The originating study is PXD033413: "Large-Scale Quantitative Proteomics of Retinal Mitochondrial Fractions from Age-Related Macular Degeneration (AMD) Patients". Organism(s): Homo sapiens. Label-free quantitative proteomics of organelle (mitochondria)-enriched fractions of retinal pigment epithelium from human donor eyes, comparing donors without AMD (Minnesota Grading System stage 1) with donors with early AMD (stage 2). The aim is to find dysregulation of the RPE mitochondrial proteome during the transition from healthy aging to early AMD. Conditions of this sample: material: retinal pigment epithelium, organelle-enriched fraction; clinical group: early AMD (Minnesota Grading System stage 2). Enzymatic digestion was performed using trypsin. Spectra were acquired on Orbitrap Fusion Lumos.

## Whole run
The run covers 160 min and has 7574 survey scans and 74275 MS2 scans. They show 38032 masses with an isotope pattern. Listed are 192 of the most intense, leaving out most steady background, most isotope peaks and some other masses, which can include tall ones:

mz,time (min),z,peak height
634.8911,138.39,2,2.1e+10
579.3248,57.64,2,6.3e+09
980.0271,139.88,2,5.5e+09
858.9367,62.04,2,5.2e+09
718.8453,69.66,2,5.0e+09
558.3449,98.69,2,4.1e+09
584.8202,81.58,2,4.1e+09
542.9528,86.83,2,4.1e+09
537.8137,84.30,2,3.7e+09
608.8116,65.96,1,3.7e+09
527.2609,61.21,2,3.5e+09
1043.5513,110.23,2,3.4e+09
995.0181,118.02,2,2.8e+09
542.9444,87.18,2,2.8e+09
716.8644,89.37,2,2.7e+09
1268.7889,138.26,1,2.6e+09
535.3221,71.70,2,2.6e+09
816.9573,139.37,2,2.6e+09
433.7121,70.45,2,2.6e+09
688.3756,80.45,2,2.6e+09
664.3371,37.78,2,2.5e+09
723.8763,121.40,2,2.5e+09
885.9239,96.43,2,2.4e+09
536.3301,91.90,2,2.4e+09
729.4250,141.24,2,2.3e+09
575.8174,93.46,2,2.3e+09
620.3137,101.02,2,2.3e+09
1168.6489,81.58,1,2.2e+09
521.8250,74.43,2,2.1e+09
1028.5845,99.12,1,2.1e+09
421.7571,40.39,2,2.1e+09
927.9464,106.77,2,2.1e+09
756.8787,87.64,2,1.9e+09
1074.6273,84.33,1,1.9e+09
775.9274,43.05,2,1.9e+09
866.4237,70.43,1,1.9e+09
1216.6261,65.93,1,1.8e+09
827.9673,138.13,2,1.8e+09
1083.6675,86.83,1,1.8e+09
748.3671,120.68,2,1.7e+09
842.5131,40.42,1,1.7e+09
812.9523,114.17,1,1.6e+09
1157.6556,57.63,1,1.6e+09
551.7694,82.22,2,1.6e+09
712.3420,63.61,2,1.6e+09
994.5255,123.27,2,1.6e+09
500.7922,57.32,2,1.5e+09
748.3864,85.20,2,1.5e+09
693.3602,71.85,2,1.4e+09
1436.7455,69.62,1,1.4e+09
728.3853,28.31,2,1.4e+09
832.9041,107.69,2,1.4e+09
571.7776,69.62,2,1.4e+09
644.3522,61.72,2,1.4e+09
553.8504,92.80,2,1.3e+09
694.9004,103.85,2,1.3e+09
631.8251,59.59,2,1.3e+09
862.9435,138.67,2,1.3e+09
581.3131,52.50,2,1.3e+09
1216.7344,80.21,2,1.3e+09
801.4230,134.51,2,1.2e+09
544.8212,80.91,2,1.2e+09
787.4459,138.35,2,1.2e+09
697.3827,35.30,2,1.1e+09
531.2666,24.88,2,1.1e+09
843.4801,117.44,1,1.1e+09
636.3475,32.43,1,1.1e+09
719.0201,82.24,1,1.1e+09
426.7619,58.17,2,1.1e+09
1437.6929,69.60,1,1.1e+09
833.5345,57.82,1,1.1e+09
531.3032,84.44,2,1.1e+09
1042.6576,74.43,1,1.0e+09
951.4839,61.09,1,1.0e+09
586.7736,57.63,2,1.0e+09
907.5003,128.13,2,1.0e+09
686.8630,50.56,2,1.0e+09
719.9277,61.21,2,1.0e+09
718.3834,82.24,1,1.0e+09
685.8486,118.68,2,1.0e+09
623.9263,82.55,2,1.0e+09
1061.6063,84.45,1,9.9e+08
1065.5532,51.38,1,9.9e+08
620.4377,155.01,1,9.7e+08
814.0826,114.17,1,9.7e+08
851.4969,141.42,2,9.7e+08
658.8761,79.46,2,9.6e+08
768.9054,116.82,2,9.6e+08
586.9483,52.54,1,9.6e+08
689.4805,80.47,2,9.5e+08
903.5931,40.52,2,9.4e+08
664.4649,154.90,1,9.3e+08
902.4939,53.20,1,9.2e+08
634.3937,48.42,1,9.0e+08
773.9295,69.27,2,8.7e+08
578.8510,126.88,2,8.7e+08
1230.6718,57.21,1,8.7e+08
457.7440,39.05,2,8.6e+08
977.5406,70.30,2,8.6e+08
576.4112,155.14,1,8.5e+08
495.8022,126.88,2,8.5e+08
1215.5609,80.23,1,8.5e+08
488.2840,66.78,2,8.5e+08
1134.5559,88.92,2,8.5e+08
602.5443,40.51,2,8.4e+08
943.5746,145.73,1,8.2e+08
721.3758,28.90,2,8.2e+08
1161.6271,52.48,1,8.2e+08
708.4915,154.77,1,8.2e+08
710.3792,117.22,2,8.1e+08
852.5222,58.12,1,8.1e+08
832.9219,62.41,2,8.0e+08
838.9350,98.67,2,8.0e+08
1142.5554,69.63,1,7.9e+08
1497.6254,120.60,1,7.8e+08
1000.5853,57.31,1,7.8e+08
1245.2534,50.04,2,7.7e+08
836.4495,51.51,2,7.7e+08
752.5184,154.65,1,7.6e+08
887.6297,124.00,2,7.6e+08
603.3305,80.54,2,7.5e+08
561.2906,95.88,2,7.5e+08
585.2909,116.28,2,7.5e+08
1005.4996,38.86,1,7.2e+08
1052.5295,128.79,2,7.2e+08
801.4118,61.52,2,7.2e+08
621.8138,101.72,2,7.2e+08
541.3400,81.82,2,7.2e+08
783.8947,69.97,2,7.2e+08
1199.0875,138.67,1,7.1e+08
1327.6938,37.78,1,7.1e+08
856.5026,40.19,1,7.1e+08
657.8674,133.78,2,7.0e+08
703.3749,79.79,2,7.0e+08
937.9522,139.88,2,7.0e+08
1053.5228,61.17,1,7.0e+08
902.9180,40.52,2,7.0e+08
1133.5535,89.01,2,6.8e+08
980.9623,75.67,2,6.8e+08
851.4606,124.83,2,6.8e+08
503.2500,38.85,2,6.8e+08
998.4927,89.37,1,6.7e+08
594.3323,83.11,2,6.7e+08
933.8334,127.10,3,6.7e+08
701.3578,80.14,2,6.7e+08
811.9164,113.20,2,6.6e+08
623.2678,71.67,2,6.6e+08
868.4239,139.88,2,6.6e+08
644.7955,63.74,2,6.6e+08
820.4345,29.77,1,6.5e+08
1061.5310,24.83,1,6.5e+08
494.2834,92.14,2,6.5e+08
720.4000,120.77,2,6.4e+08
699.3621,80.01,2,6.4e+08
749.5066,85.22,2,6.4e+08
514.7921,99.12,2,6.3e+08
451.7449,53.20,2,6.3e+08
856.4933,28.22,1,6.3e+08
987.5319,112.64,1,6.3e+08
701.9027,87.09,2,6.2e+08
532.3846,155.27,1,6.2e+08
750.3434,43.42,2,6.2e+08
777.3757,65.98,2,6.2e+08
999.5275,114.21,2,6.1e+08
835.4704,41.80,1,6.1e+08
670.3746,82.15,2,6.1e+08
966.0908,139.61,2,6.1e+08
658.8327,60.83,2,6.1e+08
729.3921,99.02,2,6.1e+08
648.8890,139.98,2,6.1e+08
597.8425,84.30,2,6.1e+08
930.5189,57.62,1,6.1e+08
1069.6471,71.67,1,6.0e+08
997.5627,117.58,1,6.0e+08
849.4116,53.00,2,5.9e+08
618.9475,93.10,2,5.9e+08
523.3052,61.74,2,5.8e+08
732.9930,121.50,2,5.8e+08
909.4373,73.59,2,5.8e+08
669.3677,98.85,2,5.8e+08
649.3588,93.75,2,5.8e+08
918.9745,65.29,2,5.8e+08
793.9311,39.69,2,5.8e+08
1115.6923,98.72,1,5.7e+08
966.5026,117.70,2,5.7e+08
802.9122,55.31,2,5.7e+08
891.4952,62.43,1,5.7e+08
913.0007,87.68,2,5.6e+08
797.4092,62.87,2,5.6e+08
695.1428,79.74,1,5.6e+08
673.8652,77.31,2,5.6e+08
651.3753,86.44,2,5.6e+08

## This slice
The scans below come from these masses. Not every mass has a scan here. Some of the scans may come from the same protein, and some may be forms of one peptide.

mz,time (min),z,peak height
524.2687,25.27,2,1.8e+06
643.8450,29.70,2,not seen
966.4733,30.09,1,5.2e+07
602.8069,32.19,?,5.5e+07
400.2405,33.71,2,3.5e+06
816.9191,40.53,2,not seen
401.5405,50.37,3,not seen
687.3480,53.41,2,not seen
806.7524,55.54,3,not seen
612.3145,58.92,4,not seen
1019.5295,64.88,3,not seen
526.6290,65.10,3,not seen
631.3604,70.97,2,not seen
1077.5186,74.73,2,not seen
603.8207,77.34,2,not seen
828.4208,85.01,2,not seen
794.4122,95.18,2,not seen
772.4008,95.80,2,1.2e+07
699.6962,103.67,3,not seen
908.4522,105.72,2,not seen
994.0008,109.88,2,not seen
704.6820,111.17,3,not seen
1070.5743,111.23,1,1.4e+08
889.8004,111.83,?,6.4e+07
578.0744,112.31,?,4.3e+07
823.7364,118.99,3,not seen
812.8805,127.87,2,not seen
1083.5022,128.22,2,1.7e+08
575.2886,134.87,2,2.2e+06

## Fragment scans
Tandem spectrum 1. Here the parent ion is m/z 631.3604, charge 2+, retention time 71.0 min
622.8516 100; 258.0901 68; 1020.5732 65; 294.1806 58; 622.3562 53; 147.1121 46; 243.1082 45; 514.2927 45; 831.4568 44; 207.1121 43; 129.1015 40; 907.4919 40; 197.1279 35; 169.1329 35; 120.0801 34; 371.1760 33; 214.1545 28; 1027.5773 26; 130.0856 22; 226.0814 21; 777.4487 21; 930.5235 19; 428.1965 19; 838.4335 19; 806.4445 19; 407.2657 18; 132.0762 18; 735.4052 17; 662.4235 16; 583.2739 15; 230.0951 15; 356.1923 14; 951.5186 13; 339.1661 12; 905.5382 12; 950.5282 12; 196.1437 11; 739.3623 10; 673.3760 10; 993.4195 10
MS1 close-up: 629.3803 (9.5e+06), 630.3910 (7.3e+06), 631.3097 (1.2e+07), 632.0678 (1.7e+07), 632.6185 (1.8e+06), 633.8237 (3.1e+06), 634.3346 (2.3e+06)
Peak annotations: y1+ = 147.1121; y2+ = 294.1806; y3+ = 407.2657; y6+ = 662.4235; y7+ = 777.4487; y8+ = 905.5382; y9+ = 1020.5732; y1-H2O+ = 129.1015; y1-NH3+ = 130.0856; b3-H2O+ = 339.1661; b5-NH3+ = 583.2739; b7-NH3+ = 739.3623; b8-NH3+ = 838.4335; b9-H2O+ = 950.5282; b9-NH3+ = 951.5186; a2+ = 214.1545; parent-H2O++ = 622.3562; parent-NH3++ = 622.8516; Imm-F = 120.0801
Peptide: QLDKDGVVLFK
Confidence: 0.99
From: Protein disulfide-isomerase (P4HB, P07237)

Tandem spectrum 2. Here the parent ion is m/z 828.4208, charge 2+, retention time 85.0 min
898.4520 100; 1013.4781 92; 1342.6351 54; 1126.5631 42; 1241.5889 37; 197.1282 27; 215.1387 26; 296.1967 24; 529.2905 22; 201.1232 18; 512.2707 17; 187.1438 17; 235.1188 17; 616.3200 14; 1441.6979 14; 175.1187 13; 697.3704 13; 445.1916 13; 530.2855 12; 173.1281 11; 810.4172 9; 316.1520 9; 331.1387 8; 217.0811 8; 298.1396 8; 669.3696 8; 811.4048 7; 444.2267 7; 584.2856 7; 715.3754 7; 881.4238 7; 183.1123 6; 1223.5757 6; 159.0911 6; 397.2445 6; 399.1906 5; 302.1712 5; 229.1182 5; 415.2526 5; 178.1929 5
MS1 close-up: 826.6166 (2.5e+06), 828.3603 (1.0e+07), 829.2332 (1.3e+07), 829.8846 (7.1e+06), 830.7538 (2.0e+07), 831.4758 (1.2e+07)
Peak annotations: y1+ = 175.1187; y4+ = 529.2905; y5+ = 616.3200; y8+ = 898.4520; y9+ = 1013.4781; y10+ = 1126.5631; y11+ = 1241.5889; y12+ = 1342.6351; y13+ = 1441.6979; b2+ = 215.1387; b4+ = 415.2526; b5+ = 530.2855; y8-NH3+ = 881.4238; y11-H2O+ = 1223.5757; b2-H2O+ = 197.1282; b3-H2O+ = 296.1967; b4-H2O+ = 397.2445; b5-H2O+ = 512.2707; a2+ = 187.1438; internal TV-CO = 173.1281; internal TV-H2O = 183.1123; internal TV = 201.1232; internal TD = 217.0811; internal DL = 229.1182; internal VTD-H2O = 298.1396; internal TVT = 302.1712; internal VTD = 316.1520; internal TDLD = 445.1916; Imm-W = 159.0911
Peptide: LTVTDLDAPNSPAWR
Confidence: 0.99
From: Cadherin-3 (CDH3, P22223)

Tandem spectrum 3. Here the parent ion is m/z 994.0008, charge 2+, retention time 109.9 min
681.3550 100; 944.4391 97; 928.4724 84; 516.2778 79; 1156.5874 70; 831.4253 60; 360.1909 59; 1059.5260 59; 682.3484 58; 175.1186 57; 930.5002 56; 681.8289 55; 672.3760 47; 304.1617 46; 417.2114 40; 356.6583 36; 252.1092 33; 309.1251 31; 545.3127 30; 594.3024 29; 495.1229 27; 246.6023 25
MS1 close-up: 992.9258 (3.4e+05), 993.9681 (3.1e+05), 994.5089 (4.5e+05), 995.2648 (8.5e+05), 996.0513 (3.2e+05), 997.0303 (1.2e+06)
Peak annotations: y1+ = 175.1186; y2+ = 304.1617; y7+ = 831.4253; y9+ = 1059.5260; b8+ = 928.4724; b10+ = 1156.5874; b6-H2O+ = 682.3484
Peptide: RMLAMPIDLDTLSPEER
Confidence: 0.90
From: Large ribosomal subunit protein mL55 (MRPL55, Q7Z7F7)

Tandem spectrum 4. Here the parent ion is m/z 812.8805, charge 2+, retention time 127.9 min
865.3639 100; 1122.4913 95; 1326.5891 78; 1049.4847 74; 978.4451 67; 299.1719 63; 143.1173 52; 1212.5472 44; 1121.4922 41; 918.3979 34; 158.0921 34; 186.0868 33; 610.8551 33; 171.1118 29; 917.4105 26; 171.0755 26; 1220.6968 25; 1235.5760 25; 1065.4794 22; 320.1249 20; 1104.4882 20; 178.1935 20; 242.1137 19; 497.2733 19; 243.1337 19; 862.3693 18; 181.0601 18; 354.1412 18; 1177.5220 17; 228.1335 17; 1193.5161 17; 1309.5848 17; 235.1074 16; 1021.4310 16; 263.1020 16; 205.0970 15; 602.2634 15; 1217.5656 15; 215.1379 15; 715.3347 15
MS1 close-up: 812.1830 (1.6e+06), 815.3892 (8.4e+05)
Peak annotations: y7+ = 865.3639; y8+ = 978.4451; y9+ = 1049.4847; y10+ = 1212.5472; y11+ = 1326.5891; b2+ = 186.0868; b3+ = 299.1719; a2+ = 158.0921; internal LG-CO = 143.1173; internal LG = 171.1118; internal IN = 228.1335; internal YA = 235.1074
Peptide: NAINYALGNEMVC[Carbamidomethyl]R
Confidence: 0.90
From: RPE-retinal G protein-coupled receptor (RGR, P47804)

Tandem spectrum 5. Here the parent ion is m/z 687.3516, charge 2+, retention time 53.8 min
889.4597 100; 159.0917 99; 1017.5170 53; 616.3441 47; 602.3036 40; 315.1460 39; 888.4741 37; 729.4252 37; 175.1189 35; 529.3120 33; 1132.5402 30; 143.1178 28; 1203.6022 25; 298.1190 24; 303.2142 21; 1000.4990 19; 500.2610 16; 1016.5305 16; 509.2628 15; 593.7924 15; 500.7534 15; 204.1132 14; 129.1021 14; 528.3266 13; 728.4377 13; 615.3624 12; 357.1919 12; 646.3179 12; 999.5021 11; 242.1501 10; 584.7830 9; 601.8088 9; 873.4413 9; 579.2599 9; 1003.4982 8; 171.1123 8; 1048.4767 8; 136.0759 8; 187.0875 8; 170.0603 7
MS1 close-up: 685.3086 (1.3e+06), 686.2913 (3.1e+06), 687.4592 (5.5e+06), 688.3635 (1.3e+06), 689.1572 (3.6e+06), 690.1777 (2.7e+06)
Peak annotations: y1+ = 175.1189; y2+ = 303.2142; y4+ = 529.3120; y5+ = 616.3441; y6+ = 729.4252; y7+ = 889.4597; y8+ = 1017.5170; y8++ = 509.2628; y9+ = 1203.6022; y9++ = 602.3036; b2+ = 171.1123; b3+ = 357.1919; y8-H2O+ = 999.5021; y8-NH3+ = 1000.4990; y8-H2O++ = 500.2610; y8-NH3++ = 500.7534; y9-NH3++ = 593.7924; a2+ = 143.1178; internal WQ = 315.1460; Imm-W = 159.0917
Peptide: GIWQC[Carbamidomethyl]LSPQ[Deamidated]KR
Confidence: 0.90
From: RPE-retinal G protein-coupled receptor (RGR, P47804)

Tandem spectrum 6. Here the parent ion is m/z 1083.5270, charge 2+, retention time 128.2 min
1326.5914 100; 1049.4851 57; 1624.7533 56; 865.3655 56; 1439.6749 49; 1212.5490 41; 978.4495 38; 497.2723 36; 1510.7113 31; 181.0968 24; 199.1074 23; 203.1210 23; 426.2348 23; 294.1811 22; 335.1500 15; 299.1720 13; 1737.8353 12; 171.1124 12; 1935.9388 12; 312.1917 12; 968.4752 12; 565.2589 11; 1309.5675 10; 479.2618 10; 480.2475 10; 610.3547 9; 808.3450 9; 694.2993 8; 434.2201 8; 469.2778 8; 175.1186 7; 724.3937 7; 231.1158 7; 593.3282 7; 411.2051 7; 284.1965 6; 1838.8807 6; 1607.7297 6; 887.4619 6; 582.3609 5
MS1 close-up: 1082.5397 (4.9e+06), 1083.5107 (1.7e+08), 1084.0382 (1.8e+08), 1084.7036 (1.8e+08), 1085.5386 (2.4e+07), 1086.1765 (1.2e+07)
Against scan 4, this peptide measures about 541.29 Da heavier. Shared peaks include that scan's y7+, y8+, y9+, y10+ and y11+.
Peak annotations: y1+ = 175.1186; y2+ = 335.1500; y3+ = 434.2201; y4+ = 565.2589; y5+ = 694.2993; y6+ = 808.3450; y7+ = 865.3655; y8+ = 978.4495; y9+ = 1049.4851; y10+ = 1212.5490; y11+ = 1326.5914; y12+ = 1439.6749; y13+ = 1510.7113; y14+ = 1624.7533; y15+ = 1737.8353; y16+ = 1838.8807; y17+ = 1935.9388; y17++ = 968.4752; b2+ = 231.1158; y11-NH3+ = 1309.5675; y14-NH3+ = 1607.7297; b4-H2O+ = 411.2051; a2+ = 203.1210; internal LG = 171.1124; internal PT-H2O = 181.0968; internal PT = 199.1074; internal PTI-H2O = 294.1811; internal INA = 299.1720; internal PTI = 312.1917; internal PTIN = 426.2348; internal PTINA = 497.2723; internal PTINAI = 610.3547
Peptide: MVPTINAINYALGNEMVC[Carbamidomethyl]R
Confidence: 0.99
From: RPE-retinal G protein-coupled receptor (RGR, P47804)

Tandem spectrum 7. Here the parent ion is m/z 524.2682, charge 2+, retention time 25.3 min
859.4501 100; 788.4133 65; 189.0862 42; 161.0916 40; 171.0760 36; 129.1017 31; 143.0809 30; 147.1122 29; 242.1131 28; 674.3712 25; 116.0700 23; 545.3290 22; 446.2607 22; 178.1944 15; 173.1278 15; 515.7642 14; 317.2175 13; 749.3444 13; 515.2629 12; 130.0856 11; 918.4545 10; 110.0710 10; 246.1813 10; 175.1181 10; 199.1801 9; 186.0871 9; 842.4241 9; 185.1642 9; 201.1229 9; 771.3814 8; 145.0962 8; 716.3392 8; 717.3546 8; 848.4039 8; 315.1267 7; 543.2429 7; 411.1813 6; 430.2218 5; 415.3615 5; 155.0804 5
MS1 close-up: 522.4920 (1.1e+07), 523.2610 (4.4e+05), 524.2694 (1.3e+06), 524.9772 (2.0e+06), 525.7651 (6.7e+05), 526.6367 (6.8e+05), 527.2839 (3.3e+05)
Peak annotations: y1+ = 147.1122; y2+ = 246.1813; y3+ = 317.2175; y4+ = 446.2607; y5+ = 545.3290; y6+ = 674.3712; y7+ = 788.4133; y8+ = 859.4501; b2+ = 189.0862; y1-H2O+ = 129.1017; y1-NH3+ = 130.0856; y7-NH3+ = 771.3814; y8-NH3+ = 842.4241; b2-H2O+ = 171.0760; b3-H2O+ = 242.1131; a2+ = 161.0916; parent-H2O++ = 515.2629; internal AN = 186.0871; internal ANE = 315.1267; parent-H2O++ isotope = 515.7642
Peptide: STANEVEAVK
Confidence: 0.99
From: Protein disulfide-isomerase (P4HB, P07237)

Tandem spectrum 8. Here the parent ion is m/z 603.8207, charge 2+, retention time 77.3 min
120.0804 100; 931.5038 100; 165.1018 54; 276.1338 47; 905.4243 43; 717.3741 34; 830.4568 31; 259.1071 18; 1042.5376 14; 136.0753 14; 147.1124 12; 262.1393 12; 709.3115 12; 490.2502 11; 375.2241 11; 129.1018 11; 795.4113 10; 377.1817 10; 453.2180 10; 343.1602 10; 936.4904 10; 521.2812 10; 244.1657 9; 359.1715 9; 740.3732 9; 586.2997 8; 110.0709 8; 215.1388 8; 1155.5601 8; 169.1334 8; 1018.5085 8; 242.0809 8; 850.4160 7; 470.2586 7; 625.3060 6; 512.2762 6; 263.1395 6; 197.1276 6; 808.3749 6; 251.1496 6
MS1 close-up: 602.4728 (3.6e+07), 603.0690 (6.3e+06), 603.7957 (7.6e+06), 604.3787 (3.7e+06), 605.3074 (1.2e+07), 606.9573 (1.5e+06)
Peak annotations: y1+ = 147.1124; y2+ = 262.1393; y3+ = 375.2241; y4+ = 490.2502; y6+ = 717.3741; y7+ = 830.4568; y8+ = 931.5038; b2+ = 276.1338; b3+ = 377.1817; y1-H2O+ = 129.1018; y9-H2O++ = 521.2812; b2-NH3+ = 259.1071; b3-H2O+ = 359.1715; internal TL-H2O = 197.1276; internal TL = 215.1388; internal IND = 343.1602; Imm-F = 120.0804
Peptide: FQTLINDLDK
Confidence: 0.99
From: Disheveled-associated activator of morphogenesis 1 (DAAM1, Q9Y4D1)

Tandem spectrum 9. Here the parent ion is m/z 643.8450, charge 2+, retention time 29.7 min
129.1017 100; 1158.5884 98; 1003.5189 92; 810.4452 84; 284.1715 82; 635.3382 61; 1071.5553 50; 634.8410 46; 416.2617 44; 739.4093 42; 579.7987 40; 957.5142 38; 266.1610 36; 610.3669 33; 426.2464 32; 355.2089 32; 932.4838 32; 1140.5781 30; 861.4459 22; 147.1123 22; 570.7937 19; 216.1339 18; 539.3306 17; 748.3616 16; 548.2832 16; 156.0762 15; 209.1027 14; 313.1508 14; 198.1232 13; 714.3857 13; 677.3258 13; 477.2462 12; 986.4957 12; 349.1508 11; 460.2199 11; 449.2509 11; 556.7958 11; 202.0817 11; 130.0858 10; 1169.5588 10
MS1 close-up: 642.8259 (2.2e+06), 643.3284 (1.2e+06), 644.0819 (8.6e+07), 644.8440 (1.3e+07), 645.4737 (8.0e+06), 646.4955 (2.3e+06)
Peak annotations: y1+ = 147.1123; y2+ = 284.1715; y3+ = 355.2089; y4+ = 426.2464; y5+ = 539.3306; y6+ = 610.3669; y7+ = 739.4093; y8+ = 810.4452; y9+ = 957.5142; y10+ = 1071.5553; y11+ = 1158.5884; y11++ = 579.7987; b2+ = 216.1339; b4+ = 477.2462; b5+ = 548.2832; b6+ = 677.3258; b7+ = 748.3616; b8+ = 861.4459; b9+ = 932.4838; b10+ = 1003.5189; b11+ = 1140.5781; b11++ = 570.7937; y1-H2O+ = 129.1017; y1-NH3+ = 130.0858; y2-H2O+ = 266.1610; b2-H2O+ = 198.1232; b3-NH3+ = 313.1508; b4-NH3+ = 460.2199; b10-NH3+ = 986.4957; a4+ = 449.2509; parent-H2O++ = 634.8410; parent-NH3++ = 635.3382; internal SN = 202.0817; internal AH = 209.1027; internal SNF = 349.1508
Peptide: KSNFAEALAAHK
Confidence: 0.99
From: Protein disulfide-isomerase (P4HB, P07237)

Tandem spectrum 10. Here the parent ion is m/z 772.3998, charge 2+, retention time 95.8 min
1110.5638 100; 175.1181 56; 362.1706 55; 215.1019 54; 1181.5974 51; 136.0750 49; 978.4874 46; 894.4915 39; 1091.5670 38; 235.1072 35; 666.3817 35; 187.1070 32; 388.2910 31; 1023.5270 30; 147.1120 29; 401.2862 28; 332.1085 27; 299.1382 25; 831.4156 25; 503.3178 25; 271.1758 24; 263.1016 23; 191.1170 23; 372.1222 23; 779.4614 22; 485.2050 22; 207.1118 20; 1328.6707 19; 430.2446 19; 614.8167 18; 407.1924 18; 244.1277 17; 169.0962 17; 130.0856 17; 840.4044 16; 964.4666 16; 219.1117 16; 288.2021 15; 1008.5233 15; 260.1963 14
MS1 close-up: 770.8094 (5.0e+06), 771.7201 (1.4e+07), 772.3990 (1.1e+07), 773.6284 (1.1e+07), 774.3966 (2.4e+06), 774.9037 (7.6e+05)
Peak annotations: y1+ = 175.1181; y2+ = 288.2021; y7+ = 831.4156; y8+ = 978.4874; y9+ = 1091.5670; y10++ = 614.8167; y2-NH3+ = 271.1758
Peptide: LMAHLFGDELEIR
Confidence: 0.99
From: Phenylalanine--tRNA ligase, mitochondrial (FARS2, O95363)

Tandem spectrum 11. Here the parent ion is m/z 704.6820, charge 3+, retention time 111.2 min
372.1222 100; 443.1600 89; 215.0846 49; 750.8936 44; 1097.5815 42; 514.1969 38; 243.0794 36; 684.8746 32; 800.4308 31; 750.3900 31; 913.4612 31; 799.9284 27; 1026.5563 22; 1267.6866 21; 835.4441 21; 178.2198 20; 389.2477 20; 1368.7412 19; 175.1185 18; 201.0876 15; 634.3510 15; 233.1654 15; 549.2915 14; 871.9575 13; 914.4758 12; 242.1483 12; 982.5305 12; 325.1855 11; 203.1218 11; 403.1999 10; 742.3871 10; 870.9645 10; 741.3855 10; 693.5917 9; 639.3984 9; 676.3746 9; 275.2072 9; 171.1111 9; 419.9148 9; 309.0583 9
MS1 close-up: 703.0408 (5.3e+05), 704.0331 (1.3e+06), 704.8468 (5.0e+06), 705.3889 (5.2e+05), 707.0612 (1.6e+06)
Peak annotations: y2+ = 275.2072; y3+ = 389.2477; y5+ = 639.3984; y7+ = 913.4612; y8+ = 1026.5563; y9+ = 1097.5815; y9++ = 549.2915; y11+ = 1267.6866; y11++ = 634.3510; y12+ = 1368.7412; y12++ = 684.8746; y13++ = 750.3900; y14++ = 799.9284; y15++ = 835.4441; y16++ = 870.9645; b2+ = 243.0794; b3+ = 372.1222; b4+ = 443.1600; b5+ = 514.1969; y13-H2O++ = 741.3855; a2+ = 215.0846; internal AV = 171.1111; internal EA = 201.0876; internal AAV = 242.1483; internal AVMT = 403.1999; y13++ isotope = 750.8936; y14++ isotope = 800.4308
Peptide: C[Pyro-carbamidomethyl]VEAAVMTGLALNC[Carbamidomethyl]HINKK
Confidence: 0.75
From: Glutamyl-tRNA(Gln) amidotransferase subunit B, mitochondrial (GATB, O75879), if the peptide is right

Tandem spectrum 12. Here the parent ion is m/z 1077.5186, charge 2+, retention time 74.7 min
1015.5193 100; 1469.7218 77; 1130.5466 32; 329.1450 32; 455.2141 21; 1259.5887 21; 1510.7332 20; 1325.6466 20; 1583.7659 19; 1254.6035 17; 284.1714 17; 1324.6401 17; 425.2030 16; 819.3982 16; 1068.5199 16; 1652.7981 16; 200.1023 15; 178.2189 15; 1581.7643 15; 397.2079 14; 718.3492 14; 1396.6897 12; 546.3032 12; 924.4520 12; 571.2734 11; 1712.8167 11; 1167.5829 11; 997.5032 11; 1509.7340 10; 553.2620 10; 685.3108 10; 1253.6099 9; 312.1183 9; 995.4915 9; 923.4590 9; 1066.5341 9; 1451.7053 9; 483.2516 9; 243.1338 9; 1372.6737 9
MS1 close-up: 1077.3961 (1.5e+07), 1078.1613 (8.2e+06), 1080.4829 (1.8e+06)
Peak annotations: y2+ = 284.1714; y4+ = 546.3032; y6+ = 718.3492; y7+ = 819.3982; y9+ = 1015.5193; y10+ = 1130.5466; y11+ = 1259.5887; y12+ = 1372.6737; y13+ = 1469.7218; y14+ = 1583.7659; y15+ = 1712.8167; b2+ = 200.1023; b3+ = 329.1450; b5+ = 571.2734; b6+ = 685.3108; y9-H2O+ = 997.5032; y13-H2O+ = 1451.7053; b3-NH3+ = 312.1183; b4-NH3+ = 425.2030; b5-H2O+ = 553.2620; parent-H2O++ = 1068.5199; internal EI = 243.1338; internal PLED = 455.2141
Peptide: QAEIENPLEDPVTGDYVHK
Confidence: 0.99
From: V-type proton ATPase 116 kDa subunit a 1 (ATP6V0A1, Q93050)

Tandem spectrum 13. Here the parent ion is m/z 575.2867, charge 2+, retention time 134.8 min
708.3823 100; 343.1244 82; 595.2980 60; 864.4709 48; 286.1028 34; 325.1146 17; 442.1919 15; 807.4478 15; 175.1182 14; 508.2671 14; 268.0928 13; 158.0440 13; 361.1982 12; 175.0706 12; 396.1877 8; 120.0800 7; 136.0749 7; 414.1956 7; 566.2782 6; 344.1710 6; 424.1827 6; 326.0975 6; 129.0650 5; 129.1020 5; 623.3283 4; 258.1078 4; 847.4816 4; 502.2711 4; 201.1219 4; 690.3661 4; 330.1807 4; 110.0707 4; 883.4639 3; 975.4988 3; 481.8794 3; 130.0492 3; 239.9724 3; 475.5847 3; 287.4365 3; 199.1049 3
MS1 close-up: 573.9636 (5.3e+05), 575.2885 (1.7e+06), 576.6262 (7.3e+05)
Peak annotations: nothing assigned
Peptide: no confident match

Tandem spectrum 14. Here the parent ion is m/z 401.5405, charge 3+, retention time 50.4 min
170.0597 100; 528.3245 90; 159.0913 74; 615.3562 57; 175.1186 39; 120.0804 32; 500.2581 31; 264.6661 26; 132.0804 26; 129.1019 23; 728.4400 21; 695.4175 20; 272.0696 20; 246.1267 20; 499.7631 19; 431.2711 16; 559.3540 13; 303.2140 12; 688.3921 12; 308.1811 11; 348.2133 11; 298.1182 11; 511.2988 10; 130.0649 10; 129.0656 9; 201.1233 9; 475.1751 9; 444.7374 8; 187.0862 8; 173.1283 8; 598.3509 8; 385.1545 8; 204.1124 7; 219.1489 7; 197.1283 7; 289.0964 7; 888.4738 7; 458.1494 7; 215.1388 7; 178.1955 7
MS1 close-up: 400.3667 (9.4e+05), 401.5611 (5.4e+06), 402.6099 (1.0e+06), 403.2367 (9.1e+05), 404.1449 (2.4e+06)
Peak annotations: y1+ = 175.1186; y2+ = 303.2140; y3+ = 431.2711; y4+ = 528.3245; y4++ = 264.6661; y5+ = 615.3562; y5++ = 308.1811; y6+ = 728.4400; y7+ = 888.4738; y7++ = 444.7374; b3+ = 475.1751; y4-NH3+ = 511.2988; y8-H2O++ = 499.7631; y8-NH3++ = 500.2581; b2-NH3+ = 298.1182; b3-NH3+ = 458.1494; internal LS-CO = 173.1283; internal LS = 201.1233; internal QC[Carbamidomethyl] = 289.0964; Imm-W = 159.0913
Peptide: WQC[Carbamidomethyl]LSPQKR
Confidence: 0.99
From: RPE-retinal G protein-coupled receptor (RGR, P47804)

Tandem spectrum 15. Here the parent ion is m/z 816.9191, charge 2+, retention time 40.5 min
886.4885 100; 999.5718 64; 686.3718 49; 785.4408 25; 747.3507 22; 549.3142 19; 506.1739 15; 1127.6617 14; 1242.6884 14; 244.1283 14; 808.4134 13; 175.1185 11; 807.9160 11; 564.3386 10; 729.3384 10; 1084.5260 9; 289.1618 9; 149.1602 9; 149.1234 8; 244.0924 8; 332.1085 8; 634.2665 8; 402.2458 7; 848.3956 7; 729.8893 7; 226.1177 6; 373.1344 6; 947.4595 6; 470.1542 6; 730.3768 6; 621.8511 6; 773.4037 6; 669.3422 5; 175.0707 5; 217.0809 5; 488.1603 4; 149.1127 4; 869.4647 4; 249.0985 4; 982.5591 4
Peak annotations: y1+ = 175.1185; y2+ = 289.1618; y3+ = 402.2458; y4+ = 549.3142; y5+ = 686.3718; y6+ = 785.4408; y7+ = 886.4885; y8+ = 999.5718; y9+ = 1127.6617; y9++ = 564.3386; y10+ = 1242.6884; y10++ = 621.8511; y12++ = 729.8893; y13++ = 773.4037; b2+ = 175.0707; b5+ = 506.1739; b6+ = 634.2665; b7+ = 747.3507; b8+ = 848.3956; b9+ = 947.4595; b10+ = 1084.5260; y5-NH3+ = 669.3422; y7-NH3+ = 869.4647; b3-H2O+ = 244.0924; b4-H2O+ = 373.1344; b5-H2O+ = 488.1603; b7-H2O+ = 729.3384; parent-H2O++ = 807.9160; parent-NH3++ = 808.4134; internal SE = 217.0809; internal DK = 244.1283; internal SED = 332.1085
Peptide: SSSEDKITVHFINR
Confidence: 0.99
From: Adrenodoxin, mitochondrial (FDX1, P10109)

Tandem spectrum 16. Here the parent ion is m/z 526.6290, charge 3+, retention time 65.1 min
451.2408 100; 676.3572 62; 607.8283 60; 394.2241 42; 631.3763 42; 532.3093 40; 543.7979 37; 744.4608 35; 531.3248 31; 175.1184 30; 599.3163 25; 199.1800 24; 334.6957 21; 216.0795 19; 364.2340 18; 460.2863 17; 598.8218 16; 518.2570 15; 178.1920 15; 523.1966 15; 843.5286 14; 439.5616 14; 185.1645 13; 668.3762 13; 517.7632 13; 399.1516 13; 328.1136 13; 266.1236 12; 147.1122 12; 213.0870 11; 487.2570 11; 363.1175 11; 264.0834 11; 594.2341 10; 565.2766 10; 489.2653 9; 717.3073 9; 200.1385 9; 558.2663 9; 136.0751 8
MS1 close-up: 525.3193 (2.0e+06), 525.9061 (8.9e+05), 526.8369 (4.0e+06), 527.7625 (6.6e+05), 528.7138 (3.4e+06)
Peak annotations: y1+ = 175.1184; y6++ = 394.2241; y8++ = 487.2570; y9++ = 543.7979; y10++ = 607.8283; y11++ = 676.3572; y11+++ = 451.2408; b3+ = 364.2340; y4-NH3+ = 558.2663; y10-H2O++ = 598.8218; y10-NH3++ = 599.3163; a2+ = 199.1800
Peptide: LLHQLADLVERDR
Confidence: 0.99
From: Retinaldehyde dehydrogenase 3 (ALDH1A3, P47895)
Probable co-eluting peptide: C[Carbamidomethyl]MALSTAVLVGEAKK, 3+, precursor 526.62. Ions: y1+ = 147.1122; b3+ = 363.1175; y5+ = 532.3093; y6+ = 631.3763; y7+ = 744.4608; y8+ = 843.5286

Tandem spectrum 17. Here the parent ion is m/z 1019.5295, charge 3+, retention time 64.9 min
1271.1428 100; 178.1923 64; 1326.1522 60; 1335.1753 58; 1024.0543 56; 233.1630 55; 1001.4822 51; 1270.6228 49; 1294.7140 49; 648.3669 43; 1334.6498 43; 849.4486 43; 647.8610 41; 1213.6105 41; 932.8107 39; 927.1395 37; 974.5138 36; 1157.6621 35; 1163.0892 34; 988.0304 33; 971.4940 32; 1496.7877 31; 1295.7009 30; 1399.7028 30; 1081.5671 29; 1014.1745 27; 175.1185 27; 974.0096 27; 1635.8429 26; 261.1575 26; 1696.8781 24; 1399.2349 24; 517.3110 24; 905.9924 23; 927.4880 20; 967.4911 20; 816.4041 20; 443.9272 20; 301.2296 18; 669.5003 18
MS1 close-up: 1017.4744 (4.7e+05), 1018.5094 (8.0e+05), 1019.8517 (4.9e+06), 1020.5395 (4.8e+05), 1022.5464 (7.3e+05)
Peak annotations: y1+ = 175.1185; y10+ = 1157.6621; y11+ = 1294.7140; y11++ = 647.8610; y13+ = 1496.7877; y15+ = 1696.8781; y17++ = 974.0096; y22++ = 1270.6228; y23++ = 1334.6498; y24+++ = 932.8107; b2+ = 261.1575; b4+ = 517.3110; y23-NH3++ = 1326.1522; a2+ = 233.1630; y11++ isotope = 648.3669; y17++ isotope = 974.5138
Peptide: FLKQDTYDVHLSLSDHGNKEQLTVIR
Confidence: 0.90
From: Cadherin-3 (CDH3, P22223)

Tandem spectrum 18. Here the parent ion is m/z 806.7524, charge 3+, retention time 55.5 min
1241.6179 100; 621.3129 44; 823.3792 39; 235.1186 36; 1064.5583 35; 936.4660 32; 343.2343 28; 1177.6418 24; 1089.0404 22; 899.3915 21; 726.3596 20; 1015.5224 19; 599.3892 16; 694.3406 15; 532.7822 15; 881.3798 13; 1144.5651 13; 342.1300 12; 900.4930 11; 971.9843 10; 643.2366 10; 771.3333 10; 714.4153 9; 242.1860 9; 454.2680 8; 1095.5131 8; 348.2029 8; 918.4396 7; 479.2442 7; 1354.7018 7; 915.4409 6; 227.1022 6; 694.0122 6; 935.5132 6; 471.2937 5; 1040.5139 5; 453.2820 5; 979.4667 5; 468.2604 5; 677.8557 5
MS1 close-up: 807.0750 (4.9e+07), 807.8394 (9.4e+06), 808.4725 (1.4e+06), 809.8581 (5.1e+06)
Peak annotations: y3+ = 343.2343; y4+ = 471.2937; y5+ = 599.3892; y6+ = 714.4153; y7+ = 900.4930; y8+ = 1015.5224; y9+ = 1144.5651; y10+ = 1241.6179; y10++ = 621.3129; y11+ = 1354.7018; y11++ = 677.8557; y15++ = 915.4409; y16++ = 971.9843; y17++ = 1040.5139; y17+++ = 694.0122; y18++ = 1089.0404; y18+++ = 726.3596; b2+ = 242.1860; b8+ = 935.5132; b8++ = 468.2604; b9+ = 1064.5583; b9++ = 532.7822; b10+ = 1177.6418; y4-H2O+ = 453.2820; y4-NH3+ = 454.2680; internal PE = 227.1022; internal PH = 235.1186; internal PED = 342.1300; internal PHL = 348.2029; internal PHLM = 479.2442; internal PEDWD = 643.2366; internal PEDWDK = 771.3333
Peptide: IKPHLMSQELPEDWDKQPVK
Confidence: 0.99
From: Protein disulfide-isomerase (P4HB, P07237)

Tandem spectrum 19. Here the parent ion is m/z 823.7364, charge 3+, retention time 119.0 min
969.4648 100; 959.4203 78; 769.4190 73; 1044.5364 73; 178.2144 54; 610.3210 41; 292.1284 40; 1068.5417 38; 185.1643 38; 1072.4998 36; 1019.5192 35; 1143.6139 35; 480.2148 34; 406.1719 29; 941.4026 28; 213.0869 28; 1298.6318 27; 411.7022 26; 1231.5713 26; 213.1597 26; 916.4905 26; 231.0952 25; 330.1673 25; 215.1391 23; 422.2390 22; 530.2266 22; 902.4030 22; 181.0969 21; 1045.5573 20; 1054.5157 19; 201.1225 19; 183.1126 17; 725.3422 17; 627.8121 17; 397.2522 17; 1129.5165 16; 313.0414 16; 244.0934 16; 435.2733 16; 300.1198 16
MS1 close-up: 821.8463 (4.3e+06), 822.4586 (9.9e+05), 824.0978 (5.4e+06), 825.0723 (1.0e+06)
Peak annotations: y3+ = 422.2390; y5+ = 610.3210; y6+ = 725.3422; y7++ = 411.7022; y8+ = 969.4648; y9+ = 1068.5417; y11+ = 1298.6318; b2+ = 215.1391; b9+ = 902.4030; b10+ = 959.4203; b11+ = 1072.4998; b10-H2O+ = 941.4026; b11-H2O+ = 1054.5157; internal PDS = 300.1198; internal VTE = 330.1673
Peptide: LTAGEAC[Carbamidomethyl]AQGLVTEVFPDSTFQK
Confidence: 0.99
From: Enoyl-CoA delta isomerase 2 (ECI2, O75521)

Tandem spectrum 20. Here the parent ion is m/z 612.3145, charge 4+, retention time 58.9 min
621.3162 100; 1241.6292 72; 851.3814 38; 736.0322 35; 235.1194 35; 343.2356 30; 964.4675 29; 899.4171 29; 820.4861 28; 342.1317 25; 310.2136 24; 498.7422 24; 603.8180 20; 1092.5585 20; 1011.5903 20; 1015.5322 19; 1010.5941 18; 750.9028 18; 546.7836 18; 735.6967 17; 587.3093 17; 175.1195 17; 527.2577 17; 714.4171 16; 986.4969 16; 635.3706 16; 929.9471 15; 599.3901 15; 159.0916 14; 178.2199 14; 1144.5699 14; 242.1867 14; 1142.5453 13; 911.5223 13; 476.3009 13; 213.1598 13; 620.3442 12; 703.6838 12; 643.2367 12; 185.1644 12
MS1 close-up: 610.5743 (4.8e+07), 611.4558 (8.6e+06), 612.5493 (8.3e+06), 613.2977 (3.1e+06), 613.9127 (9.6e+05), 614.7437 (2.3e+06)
Peak annotations: y3+ = 343.2356; y5+ = 599.3901; y6+ = 714.4171; y8+ = 1015.5322; y9+ = 1144.5699; y10+ = 1241.6292; y10++ = 621.3162; y18+++ = 735.6967; b2+ = 242.1867; b4+ = 476.3009; b9+ = 1092.5585; b9++ = 546.7836; internal PH = 235.1194; internal PED = 342.1317; internal PEDWD = 643.2367; Imm-W = 159.0916; y18+++ isotope = 736.0322
Peptide: IKPHLMS[Formyl]QELPEDWDKQPVK
Confidence: 0.35
From: Protein disulfide-isomerase (P4HB, P07237), if the peptide is right

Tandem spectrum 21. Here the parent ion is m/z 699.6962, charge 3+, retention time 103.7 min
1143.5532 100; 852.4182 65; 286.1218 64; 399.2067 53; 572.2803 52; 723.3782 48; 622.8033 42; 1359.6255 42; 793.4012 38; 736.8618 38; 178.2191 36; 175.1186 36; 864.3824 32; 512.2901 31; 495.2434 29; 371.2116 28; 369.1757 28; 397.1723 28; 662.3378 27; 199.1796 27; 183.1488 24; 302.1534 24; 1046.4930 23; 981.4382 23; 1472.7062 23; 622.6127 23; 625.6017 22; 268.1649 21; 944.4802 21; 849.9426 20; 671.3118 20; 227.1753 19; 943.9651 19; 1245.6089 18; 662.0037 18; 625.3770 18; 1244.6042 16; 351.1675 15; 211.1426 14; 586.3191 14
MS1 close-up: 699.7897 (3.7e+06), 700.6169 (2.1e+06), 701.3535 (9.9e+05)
Peak annotations: y1+ = 175.1186; y6+ = 723.3782; y7+ = 852.4182; y8++ = 495.2434; y9+ = 1046.4930; y10+ = 1143.5532; y10++ = 572.2803; y11+ = 1244.6042; y11++ = 622.8033; y12+ = 1359.6255; y13+ = 1472.7062; y13++ = 736.8618; y14++ = 793.4012; y15++ = 849.9426; y17++ = 943.9651; y18+++ = 662.0037; b2+ = 211.1426; b3+ = 268.1649; b4+ = 399.2067; b5+ = 512.2901; b6+ = 625.3770; y12-H2O++ = 671.3118; a2+ = 183.1488; a4+ = 371.2116; internal LI-CO = 199.1796; internal LI = 227.1753; internal PGM = 286.1218; internal GML = 302.1534; y18+++ isotope = 662.3378; y11+ isotope = 1245.6089
Peptide: IPGMLIIDTPGHESFSNLR
Confidence: 0.99
From: Eukaryotic translation initiation factor 5B (EIF5B, O60841)

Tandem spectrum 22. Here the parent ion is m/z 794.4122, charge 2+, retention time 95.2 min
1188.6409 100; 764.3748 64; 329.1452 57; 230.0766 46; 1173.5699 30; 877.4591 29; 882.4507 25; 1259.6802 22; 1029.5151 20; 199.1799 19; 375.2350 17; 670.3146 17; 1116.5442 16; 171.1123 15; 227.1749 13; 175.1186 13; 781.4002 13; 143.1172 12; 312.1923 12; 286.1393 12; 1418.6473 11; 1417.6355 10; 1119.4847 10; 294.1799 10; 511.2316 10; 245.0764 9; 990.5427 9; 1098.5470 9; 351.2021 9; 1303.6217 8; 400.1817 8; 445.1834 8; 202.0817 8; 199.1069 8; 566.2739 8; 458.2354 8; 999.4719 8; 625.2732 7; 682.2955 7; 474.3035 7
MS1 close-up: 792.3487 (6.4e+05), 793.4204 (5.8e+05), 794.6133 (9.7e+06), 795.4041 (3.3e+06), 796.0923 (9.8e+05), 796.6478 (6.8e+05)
Peak annotations: y1+ = 175.1186; y4+ = 566.2739; y6+ = 764.3748; y7+ = 877.4591; y8+ = 990.5427; y10+ = 1188.6409; y11+ = 1259.6802; b2+ = 230.0766; b3+ = 329.1452; b4+ = 400.1817; a2+ = 202.0817; internal VA-CO = 143.1172; internal VA = 171.1123; internal PT = 199.1069; internal II-CO = 199.1799; internal II = 227.1749; internal DVA = 286.1393; internal PTI-H2O = 294.1799; internal PTI = 312.1923
Peptide: NDVAPTIIPTPMYR
Confidence: 0.99
From: Cadherin-3 (CDH3, P22223)

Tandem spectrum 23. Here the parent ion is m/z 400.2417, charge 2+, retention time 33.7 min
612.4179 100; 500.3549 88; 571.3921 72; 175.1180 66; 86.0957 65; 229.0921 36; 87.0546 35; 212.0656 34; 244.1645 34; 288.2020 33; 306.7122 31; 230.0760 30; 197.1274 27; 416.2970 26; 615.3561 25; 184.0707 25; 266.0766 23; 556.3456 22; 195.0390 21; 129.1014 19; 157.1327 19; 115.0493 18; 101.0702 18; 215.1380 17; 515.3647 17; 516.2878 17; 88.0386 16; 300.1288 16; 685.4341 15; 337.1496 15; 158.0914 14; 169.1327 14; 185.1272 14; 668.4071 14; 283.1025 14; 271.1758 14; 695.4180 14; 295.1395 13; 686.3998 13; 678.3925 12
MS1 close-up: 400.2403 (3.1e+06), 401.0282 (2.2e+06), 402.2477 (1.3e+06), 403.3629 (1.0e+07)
Peak annotations: y1+ = 175.1180; y2+ = 288.2020; y4+ = 500.3549; y5+ = 571.3921; y6+ = 685.4341; b2+ = 229.0921; b3+ = 300.1288; y1-NH3+ = 158.0914; y2-NH3+ = 271.1758; y6-NH3+ = 668.4071; b2-NH3+ = 212.0656; b3-NH3+ = 283.1025; a1+ = 87.0546; Imm-L/I = 86.0957
Peptide: NNAVLLR
Confidence: 0.99
From: Enoyl-CoA delta isomerase 2 (ECI2, O75521)

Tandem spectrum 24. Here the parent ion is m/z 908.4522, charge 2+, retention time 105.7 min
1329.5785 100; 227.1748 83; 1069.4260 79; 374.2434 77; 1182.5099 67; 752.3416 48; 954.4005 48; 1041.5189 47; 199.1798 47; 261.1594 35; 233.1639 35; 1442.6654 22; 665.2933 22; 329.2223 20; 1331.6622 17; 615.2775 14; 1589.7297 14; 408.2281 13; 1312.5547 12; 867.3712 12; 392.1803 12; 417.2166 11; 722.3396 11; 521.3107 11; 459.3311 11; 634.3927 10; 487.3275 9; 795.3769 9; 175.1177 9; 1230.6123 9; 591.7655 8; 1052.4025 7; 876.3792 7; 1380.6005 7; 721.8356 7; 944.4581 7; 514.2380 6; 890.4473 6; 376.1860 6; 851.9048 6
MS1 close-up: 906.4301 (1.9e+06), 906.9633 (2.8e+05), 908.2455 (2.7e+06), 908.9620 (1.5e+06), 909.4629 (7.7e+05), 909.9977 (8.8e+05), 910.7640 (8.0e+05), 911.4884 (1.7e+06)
Peak annotations: y1+ = 175.1177; y3+ = 417.2166; y4+ = 514.2380; y5+ = 615.2775; y6+ = 752.3416; y7+ = 867.3712; y8+ = 954.4005; y9+ = 1069.4260; y10+ = 1182.5099; y10++ = 591.7655; y11+ = 1329.5785; y11++ = 665.2933; y12+ = 1442.6654; y12++ = 721.8356; y13+ = 1589.7297; y13++ = 795.3769; y14++ = 851.9048; b2+ = 227.1748; b3+ = 374.2434; b4+ = 487.3275; b5+ = 634.3927; y9-NH3+ = 1052.4025; y11-NH3+ = 1312.5547; a2+ = 199.1798; a4+ = 459.3311; internal LF-CO = 233.1639; internal LF = 261.1594; internal FID = 376.1860; internal FIF = 408.2281; internal LFIF = 521.3107; y12++ isotope = 722.3396
Peptide: ILFIFIDSDHTD[Dehydrated]NQR
Confidence: 0.85
Close rivals: ILFIFIDSDHT[Dehydrated]DNQR (confidence 0.05)
From: Protein disulfide-isomerase (P4HB, P07237)

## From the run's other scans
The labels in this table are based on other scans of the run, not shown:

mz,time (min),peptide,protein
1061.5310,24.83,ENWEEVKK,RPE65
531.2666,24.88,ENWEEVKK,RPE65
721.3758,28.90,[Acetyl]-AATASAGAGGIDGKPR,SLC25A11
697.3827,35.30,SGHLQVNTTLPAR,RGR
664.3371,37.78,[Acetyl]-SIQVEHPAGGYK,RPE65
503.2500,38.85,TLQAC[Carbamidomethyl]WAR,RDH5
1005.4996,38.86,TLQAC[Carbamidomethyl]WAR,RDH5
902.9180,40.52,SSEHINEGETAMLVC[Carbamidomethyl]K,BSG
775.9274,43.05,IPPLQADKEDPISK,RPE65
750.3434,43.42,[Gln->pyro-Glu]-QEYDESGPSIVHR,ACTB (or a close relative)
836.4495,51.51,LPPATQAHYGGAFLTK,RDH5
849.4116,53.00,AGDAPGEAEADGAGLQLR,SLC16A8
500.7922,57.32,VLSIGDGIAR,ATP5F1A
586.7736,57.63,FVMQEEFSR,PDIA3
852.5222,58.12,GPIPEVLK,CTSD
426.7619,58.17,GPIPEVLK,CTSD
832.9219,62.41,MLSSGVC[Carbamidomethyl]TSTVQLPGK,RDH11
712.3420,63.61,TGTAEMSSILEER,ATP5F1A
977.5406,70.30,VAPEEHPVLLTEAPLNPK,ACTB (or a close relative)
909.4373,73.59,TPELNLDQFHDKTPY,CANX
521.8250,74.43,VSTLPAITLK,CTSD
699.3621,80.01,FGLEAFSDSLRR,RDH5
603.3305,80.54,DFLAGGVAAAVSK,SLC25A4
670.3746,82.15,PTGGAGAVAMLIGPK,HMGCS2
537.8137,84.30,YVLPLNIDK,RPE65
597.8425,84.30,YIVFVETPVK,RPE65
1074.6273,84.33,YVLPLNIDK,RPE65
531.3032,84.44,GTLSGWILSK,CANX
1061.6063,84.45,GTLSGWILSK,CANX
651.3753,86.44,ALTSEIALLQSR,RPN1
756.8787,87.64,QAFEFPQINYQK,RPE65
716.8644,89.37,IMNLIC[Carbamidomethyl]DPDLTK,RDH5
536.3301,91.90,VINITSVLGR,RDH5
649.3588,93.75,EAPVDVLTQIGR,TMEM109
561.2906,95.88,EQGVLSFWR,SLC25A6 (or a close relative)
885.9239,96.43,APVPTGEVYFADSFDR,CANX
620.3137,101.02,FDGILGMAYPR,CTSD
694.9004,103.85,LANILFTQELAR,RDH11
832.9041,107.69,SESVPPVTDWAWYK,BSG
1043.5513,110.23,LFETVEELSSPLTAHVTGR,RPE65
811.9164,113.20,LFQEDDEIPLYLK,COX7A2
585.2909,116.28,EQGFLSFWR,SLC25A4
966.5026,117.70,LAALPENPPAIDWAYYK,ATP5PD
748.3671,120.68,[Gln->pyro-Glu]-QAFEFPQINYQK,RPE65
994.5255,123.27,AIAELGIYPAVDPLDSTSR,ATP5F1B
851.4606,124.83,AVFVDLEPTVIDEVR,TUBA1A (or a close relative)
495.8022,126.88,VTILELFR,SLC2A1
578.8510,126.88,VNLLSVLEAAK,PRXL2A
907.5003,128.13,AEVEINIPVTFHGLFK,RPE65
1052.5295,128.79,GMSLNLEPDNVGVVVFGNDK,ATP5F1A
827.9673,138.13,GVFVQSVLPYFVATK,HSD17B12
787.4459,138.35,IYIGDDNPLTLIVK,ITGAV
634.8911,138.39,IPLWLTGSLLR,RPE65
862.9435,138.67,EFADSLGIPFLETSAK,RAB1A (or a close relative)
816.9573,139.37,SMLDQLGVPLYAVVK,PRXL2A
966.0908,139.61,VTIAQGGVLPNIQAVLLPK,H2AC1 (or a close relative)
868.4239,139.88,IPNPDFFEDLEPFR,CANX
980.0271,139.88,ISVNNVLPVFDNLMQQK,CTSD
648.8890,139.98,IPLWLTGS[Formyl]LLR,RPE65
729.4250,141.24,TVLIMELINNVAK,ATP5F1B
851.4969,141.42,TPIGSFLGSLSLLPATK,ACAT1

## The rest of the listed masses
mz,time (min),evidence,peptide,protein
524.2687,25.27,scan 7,STANEVEAVK,P4HB
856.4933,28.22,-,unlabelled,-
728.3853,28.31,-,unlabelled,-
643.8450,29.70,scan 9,KSNFAEALAAHK,P4HB
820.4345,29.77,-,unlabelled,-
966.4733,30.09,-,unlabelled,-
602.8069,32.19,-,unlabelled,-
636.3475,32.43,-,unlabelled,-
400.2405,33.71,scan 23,NNAVLLR,ECI2
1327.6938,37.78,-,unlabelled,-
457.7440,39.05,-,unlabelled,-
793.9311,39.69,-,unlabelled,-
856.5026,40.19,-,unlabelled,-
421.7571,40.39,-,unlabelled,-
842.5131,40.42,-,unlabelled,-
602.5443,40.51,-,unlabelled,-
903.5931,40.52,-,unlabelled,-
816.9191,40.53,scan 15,SSSEDKITVHFINR,FDX1
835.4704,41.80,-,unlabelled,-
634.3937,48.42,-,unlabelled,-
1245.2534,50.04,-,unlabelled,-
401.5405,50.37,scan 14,WQC[Carbamidomethyl]LSPQKR,RGR
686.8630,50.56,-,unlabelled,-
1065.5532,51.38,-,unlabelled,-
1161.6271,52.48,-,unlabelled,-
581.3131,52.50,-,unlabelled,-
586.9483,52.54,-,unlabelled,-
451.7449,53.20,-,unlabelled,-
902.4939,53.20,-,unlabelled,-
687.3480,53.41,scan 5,GIWQC[Carbamidomethyl]LSPQ[Deamidated]KR,RGR
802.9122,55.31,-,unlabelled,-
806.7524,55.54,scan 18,IKPHLMSQELPEDWDKQPVK,P4HB
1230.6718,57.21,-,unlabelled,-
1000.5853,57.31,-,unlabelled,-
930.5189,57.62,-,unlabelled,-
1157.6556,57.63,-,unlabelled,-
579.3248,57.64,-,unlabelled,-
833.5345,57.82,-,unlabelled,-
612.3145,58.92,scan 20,IKPHLMS[Formyl]QELPEDWDKQPVK (only a guess),"P4HB, if the peptide is right"
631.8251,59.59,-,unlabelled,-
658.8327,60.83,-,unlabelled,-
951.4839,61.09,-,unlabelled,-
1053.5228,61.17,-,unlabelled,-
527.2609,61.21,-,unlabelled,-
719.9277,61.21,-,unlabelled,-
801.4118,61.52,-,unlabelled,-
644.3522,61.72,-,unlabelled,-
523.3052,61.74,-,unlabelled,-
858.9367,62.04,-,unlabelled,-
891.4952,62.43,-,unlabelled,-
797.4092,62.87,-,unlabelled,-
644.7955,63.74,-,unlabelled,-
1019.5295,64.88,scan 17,FLKQDTYDVHLSLSDHGNKEQLTVIR,CDH3
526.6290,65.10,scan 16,LLHQLADLVERDR,ALDH1A3
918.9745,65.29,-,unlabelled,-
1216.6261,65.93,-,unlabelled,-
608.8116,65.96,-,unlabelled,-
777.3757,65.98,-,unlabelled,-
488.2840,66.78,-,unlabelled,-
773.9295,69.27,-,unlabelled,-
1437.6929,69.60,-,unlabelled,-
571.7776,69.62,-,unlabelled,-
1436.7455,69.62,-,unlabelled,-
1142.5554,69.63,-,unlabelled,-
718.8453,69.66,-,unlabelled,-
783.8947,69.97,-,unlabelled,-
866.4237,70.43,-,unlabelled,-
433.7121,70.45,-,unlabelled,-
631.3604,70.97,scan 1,QLDKDGVVLFK,P4HB
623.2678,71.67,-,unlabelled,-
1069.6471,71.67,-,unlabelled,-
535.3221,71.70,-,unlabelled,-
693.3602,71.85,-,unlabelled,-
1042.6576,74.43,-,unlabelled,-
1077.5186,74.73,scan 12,QAEIENPLEDPVTGDYVHK,ATP6V0A1
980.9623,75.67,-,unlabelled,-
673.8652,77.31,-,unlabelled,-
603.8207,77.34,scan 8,FQTLINDLDK,DAAM1
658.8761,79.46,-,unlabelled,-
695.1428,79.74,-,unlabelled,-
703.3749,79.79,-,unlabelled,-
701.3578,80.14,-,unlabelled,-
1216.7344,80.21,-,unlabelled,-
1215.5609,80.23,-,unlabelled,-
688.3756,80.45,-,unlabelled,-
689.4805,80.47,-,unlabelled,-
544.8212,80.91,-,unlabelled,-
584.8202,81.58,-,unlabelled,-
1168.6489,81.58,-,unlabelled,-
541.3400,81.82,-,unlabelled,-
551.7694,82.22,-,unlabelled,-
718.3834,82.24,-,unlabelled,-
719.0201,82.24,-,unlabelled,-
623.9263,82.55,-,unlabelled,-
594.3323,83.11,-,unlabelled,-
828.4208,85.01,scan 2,LTVTDLDAPNSPAWR,CDH3
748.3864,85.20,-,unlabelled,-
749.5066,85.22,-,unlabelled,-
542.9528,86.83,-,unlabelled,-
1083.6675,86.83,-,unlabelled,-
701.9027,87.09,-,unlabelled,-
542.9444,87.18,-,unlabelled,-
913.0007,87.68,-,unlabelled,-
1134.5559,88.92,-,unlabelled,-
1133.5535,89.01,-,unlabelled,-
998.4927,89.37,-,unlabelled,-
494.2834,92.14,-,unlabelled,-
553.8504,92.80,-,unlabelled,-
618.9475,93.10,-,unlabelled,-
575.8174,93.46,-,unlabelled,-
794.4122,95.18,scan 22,NDVAPTIIPTPMYR,CDH3
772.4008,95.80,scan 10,LMAHLFGDELEIR,FARS2
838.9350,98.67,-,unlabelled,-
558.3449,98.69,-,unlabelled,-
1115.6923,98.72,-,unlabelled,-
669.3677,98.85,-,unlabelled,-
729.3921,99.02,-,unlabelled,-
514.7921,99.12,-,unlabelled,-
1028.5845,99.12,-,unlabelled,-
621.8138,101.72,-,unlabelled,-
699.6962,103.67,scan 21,IPGMLIIDTPGHESFSNLR,EIF5B
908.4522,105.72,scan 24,ILFIFIDSDHTD[Dehydrated]NQR (site uncertain),P4HB
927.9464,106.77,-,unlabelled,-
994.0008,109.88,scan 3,RMLAMPIDLDTLSPEER,MRPL55
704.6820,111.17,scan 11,C[Pyro-carbamidomethyl]VEAAVMTGLALNC[Carbamidomethyl]HINKK (uncertain),"GATB, if the peptide is right"
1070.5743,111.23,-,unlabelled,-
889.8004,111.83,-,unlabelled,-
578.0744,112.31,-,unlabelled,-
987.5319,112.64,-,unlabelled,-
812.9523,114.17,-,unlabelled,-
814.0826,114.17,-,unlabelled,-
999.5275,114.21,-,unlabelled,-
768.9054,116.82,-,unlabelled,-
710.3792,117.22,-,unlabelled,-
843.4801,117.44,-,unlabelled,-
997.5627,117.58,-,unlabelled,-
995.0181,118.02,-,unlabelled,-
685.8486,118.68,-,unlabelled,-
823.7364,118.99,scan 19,LTAGEAC[Carbamidomethyl]AQGLVTEVFPDSTFQK,ECI2
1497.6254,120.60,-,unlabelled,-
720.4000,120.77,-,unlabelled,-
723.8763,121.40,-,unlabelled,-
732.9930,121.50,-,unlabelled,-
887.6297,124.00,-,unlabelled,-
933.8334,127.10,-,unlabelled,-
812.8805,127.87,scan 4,NAINYALGNEMVC[Carbamidomethyl]R,RGR
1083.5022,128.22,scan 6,MVPTINAINYALGNEMVC[Carbamidomethyl]R,RGR
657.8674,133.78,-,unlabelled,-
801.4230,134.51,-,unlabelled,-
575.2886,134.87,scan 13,unlabelled,-
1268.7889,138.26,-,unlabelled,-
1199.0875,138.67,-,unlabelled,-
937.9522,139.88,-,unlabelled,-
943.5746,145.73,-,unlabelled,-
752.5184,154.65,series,"likely an ethoxylated polymer, one of a series with steps of C2H4O",-
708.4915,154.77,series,"likely an ethoxylated polymer, one of a series with steps of C2H4O",-
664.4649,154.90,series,"likely an ethoxylated polymer, one of a series with steps of C2H4O",-
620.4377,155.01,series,"likely an ethoxylated polymer, one of a series with steps of C2H4O",-
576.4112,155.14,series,"likely an ethoxylated polymer, one of a series with steps of C2H4O",-
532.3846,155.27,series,"likely an ethoxylated polymer, one of a series with steps of C2H4O",-

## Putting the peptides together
- Scans 1, 7, 9, 18 and 24: 5 peptides of Protein disulfide-isomerase (P4HB, P07237). These scans cover residues 31-42, 197-207, 286-300, 351-370 and 427-436 of its 508 residues. Scan 20 may belong here too.
- Scans 2, 17 and 22: 3 peptides of Cadherin-3 (CDH3, P22223). These scans cover residues 349-363, 609-634 and 732-745 of its 829 residues.
- Scans 4, 5, 6 and 14: 4 peptides of RPE-retinal G protein-coupled receptor (RGR, P47804). These scans cover residues 256-285 of its 291 residues.
- Scans 19 and 23: 2 peptides of Enoyl-CoA delta isomerase 2 (ECI2, O75521). These scans cover residues 219-225 and 306-328 of its 394 residues.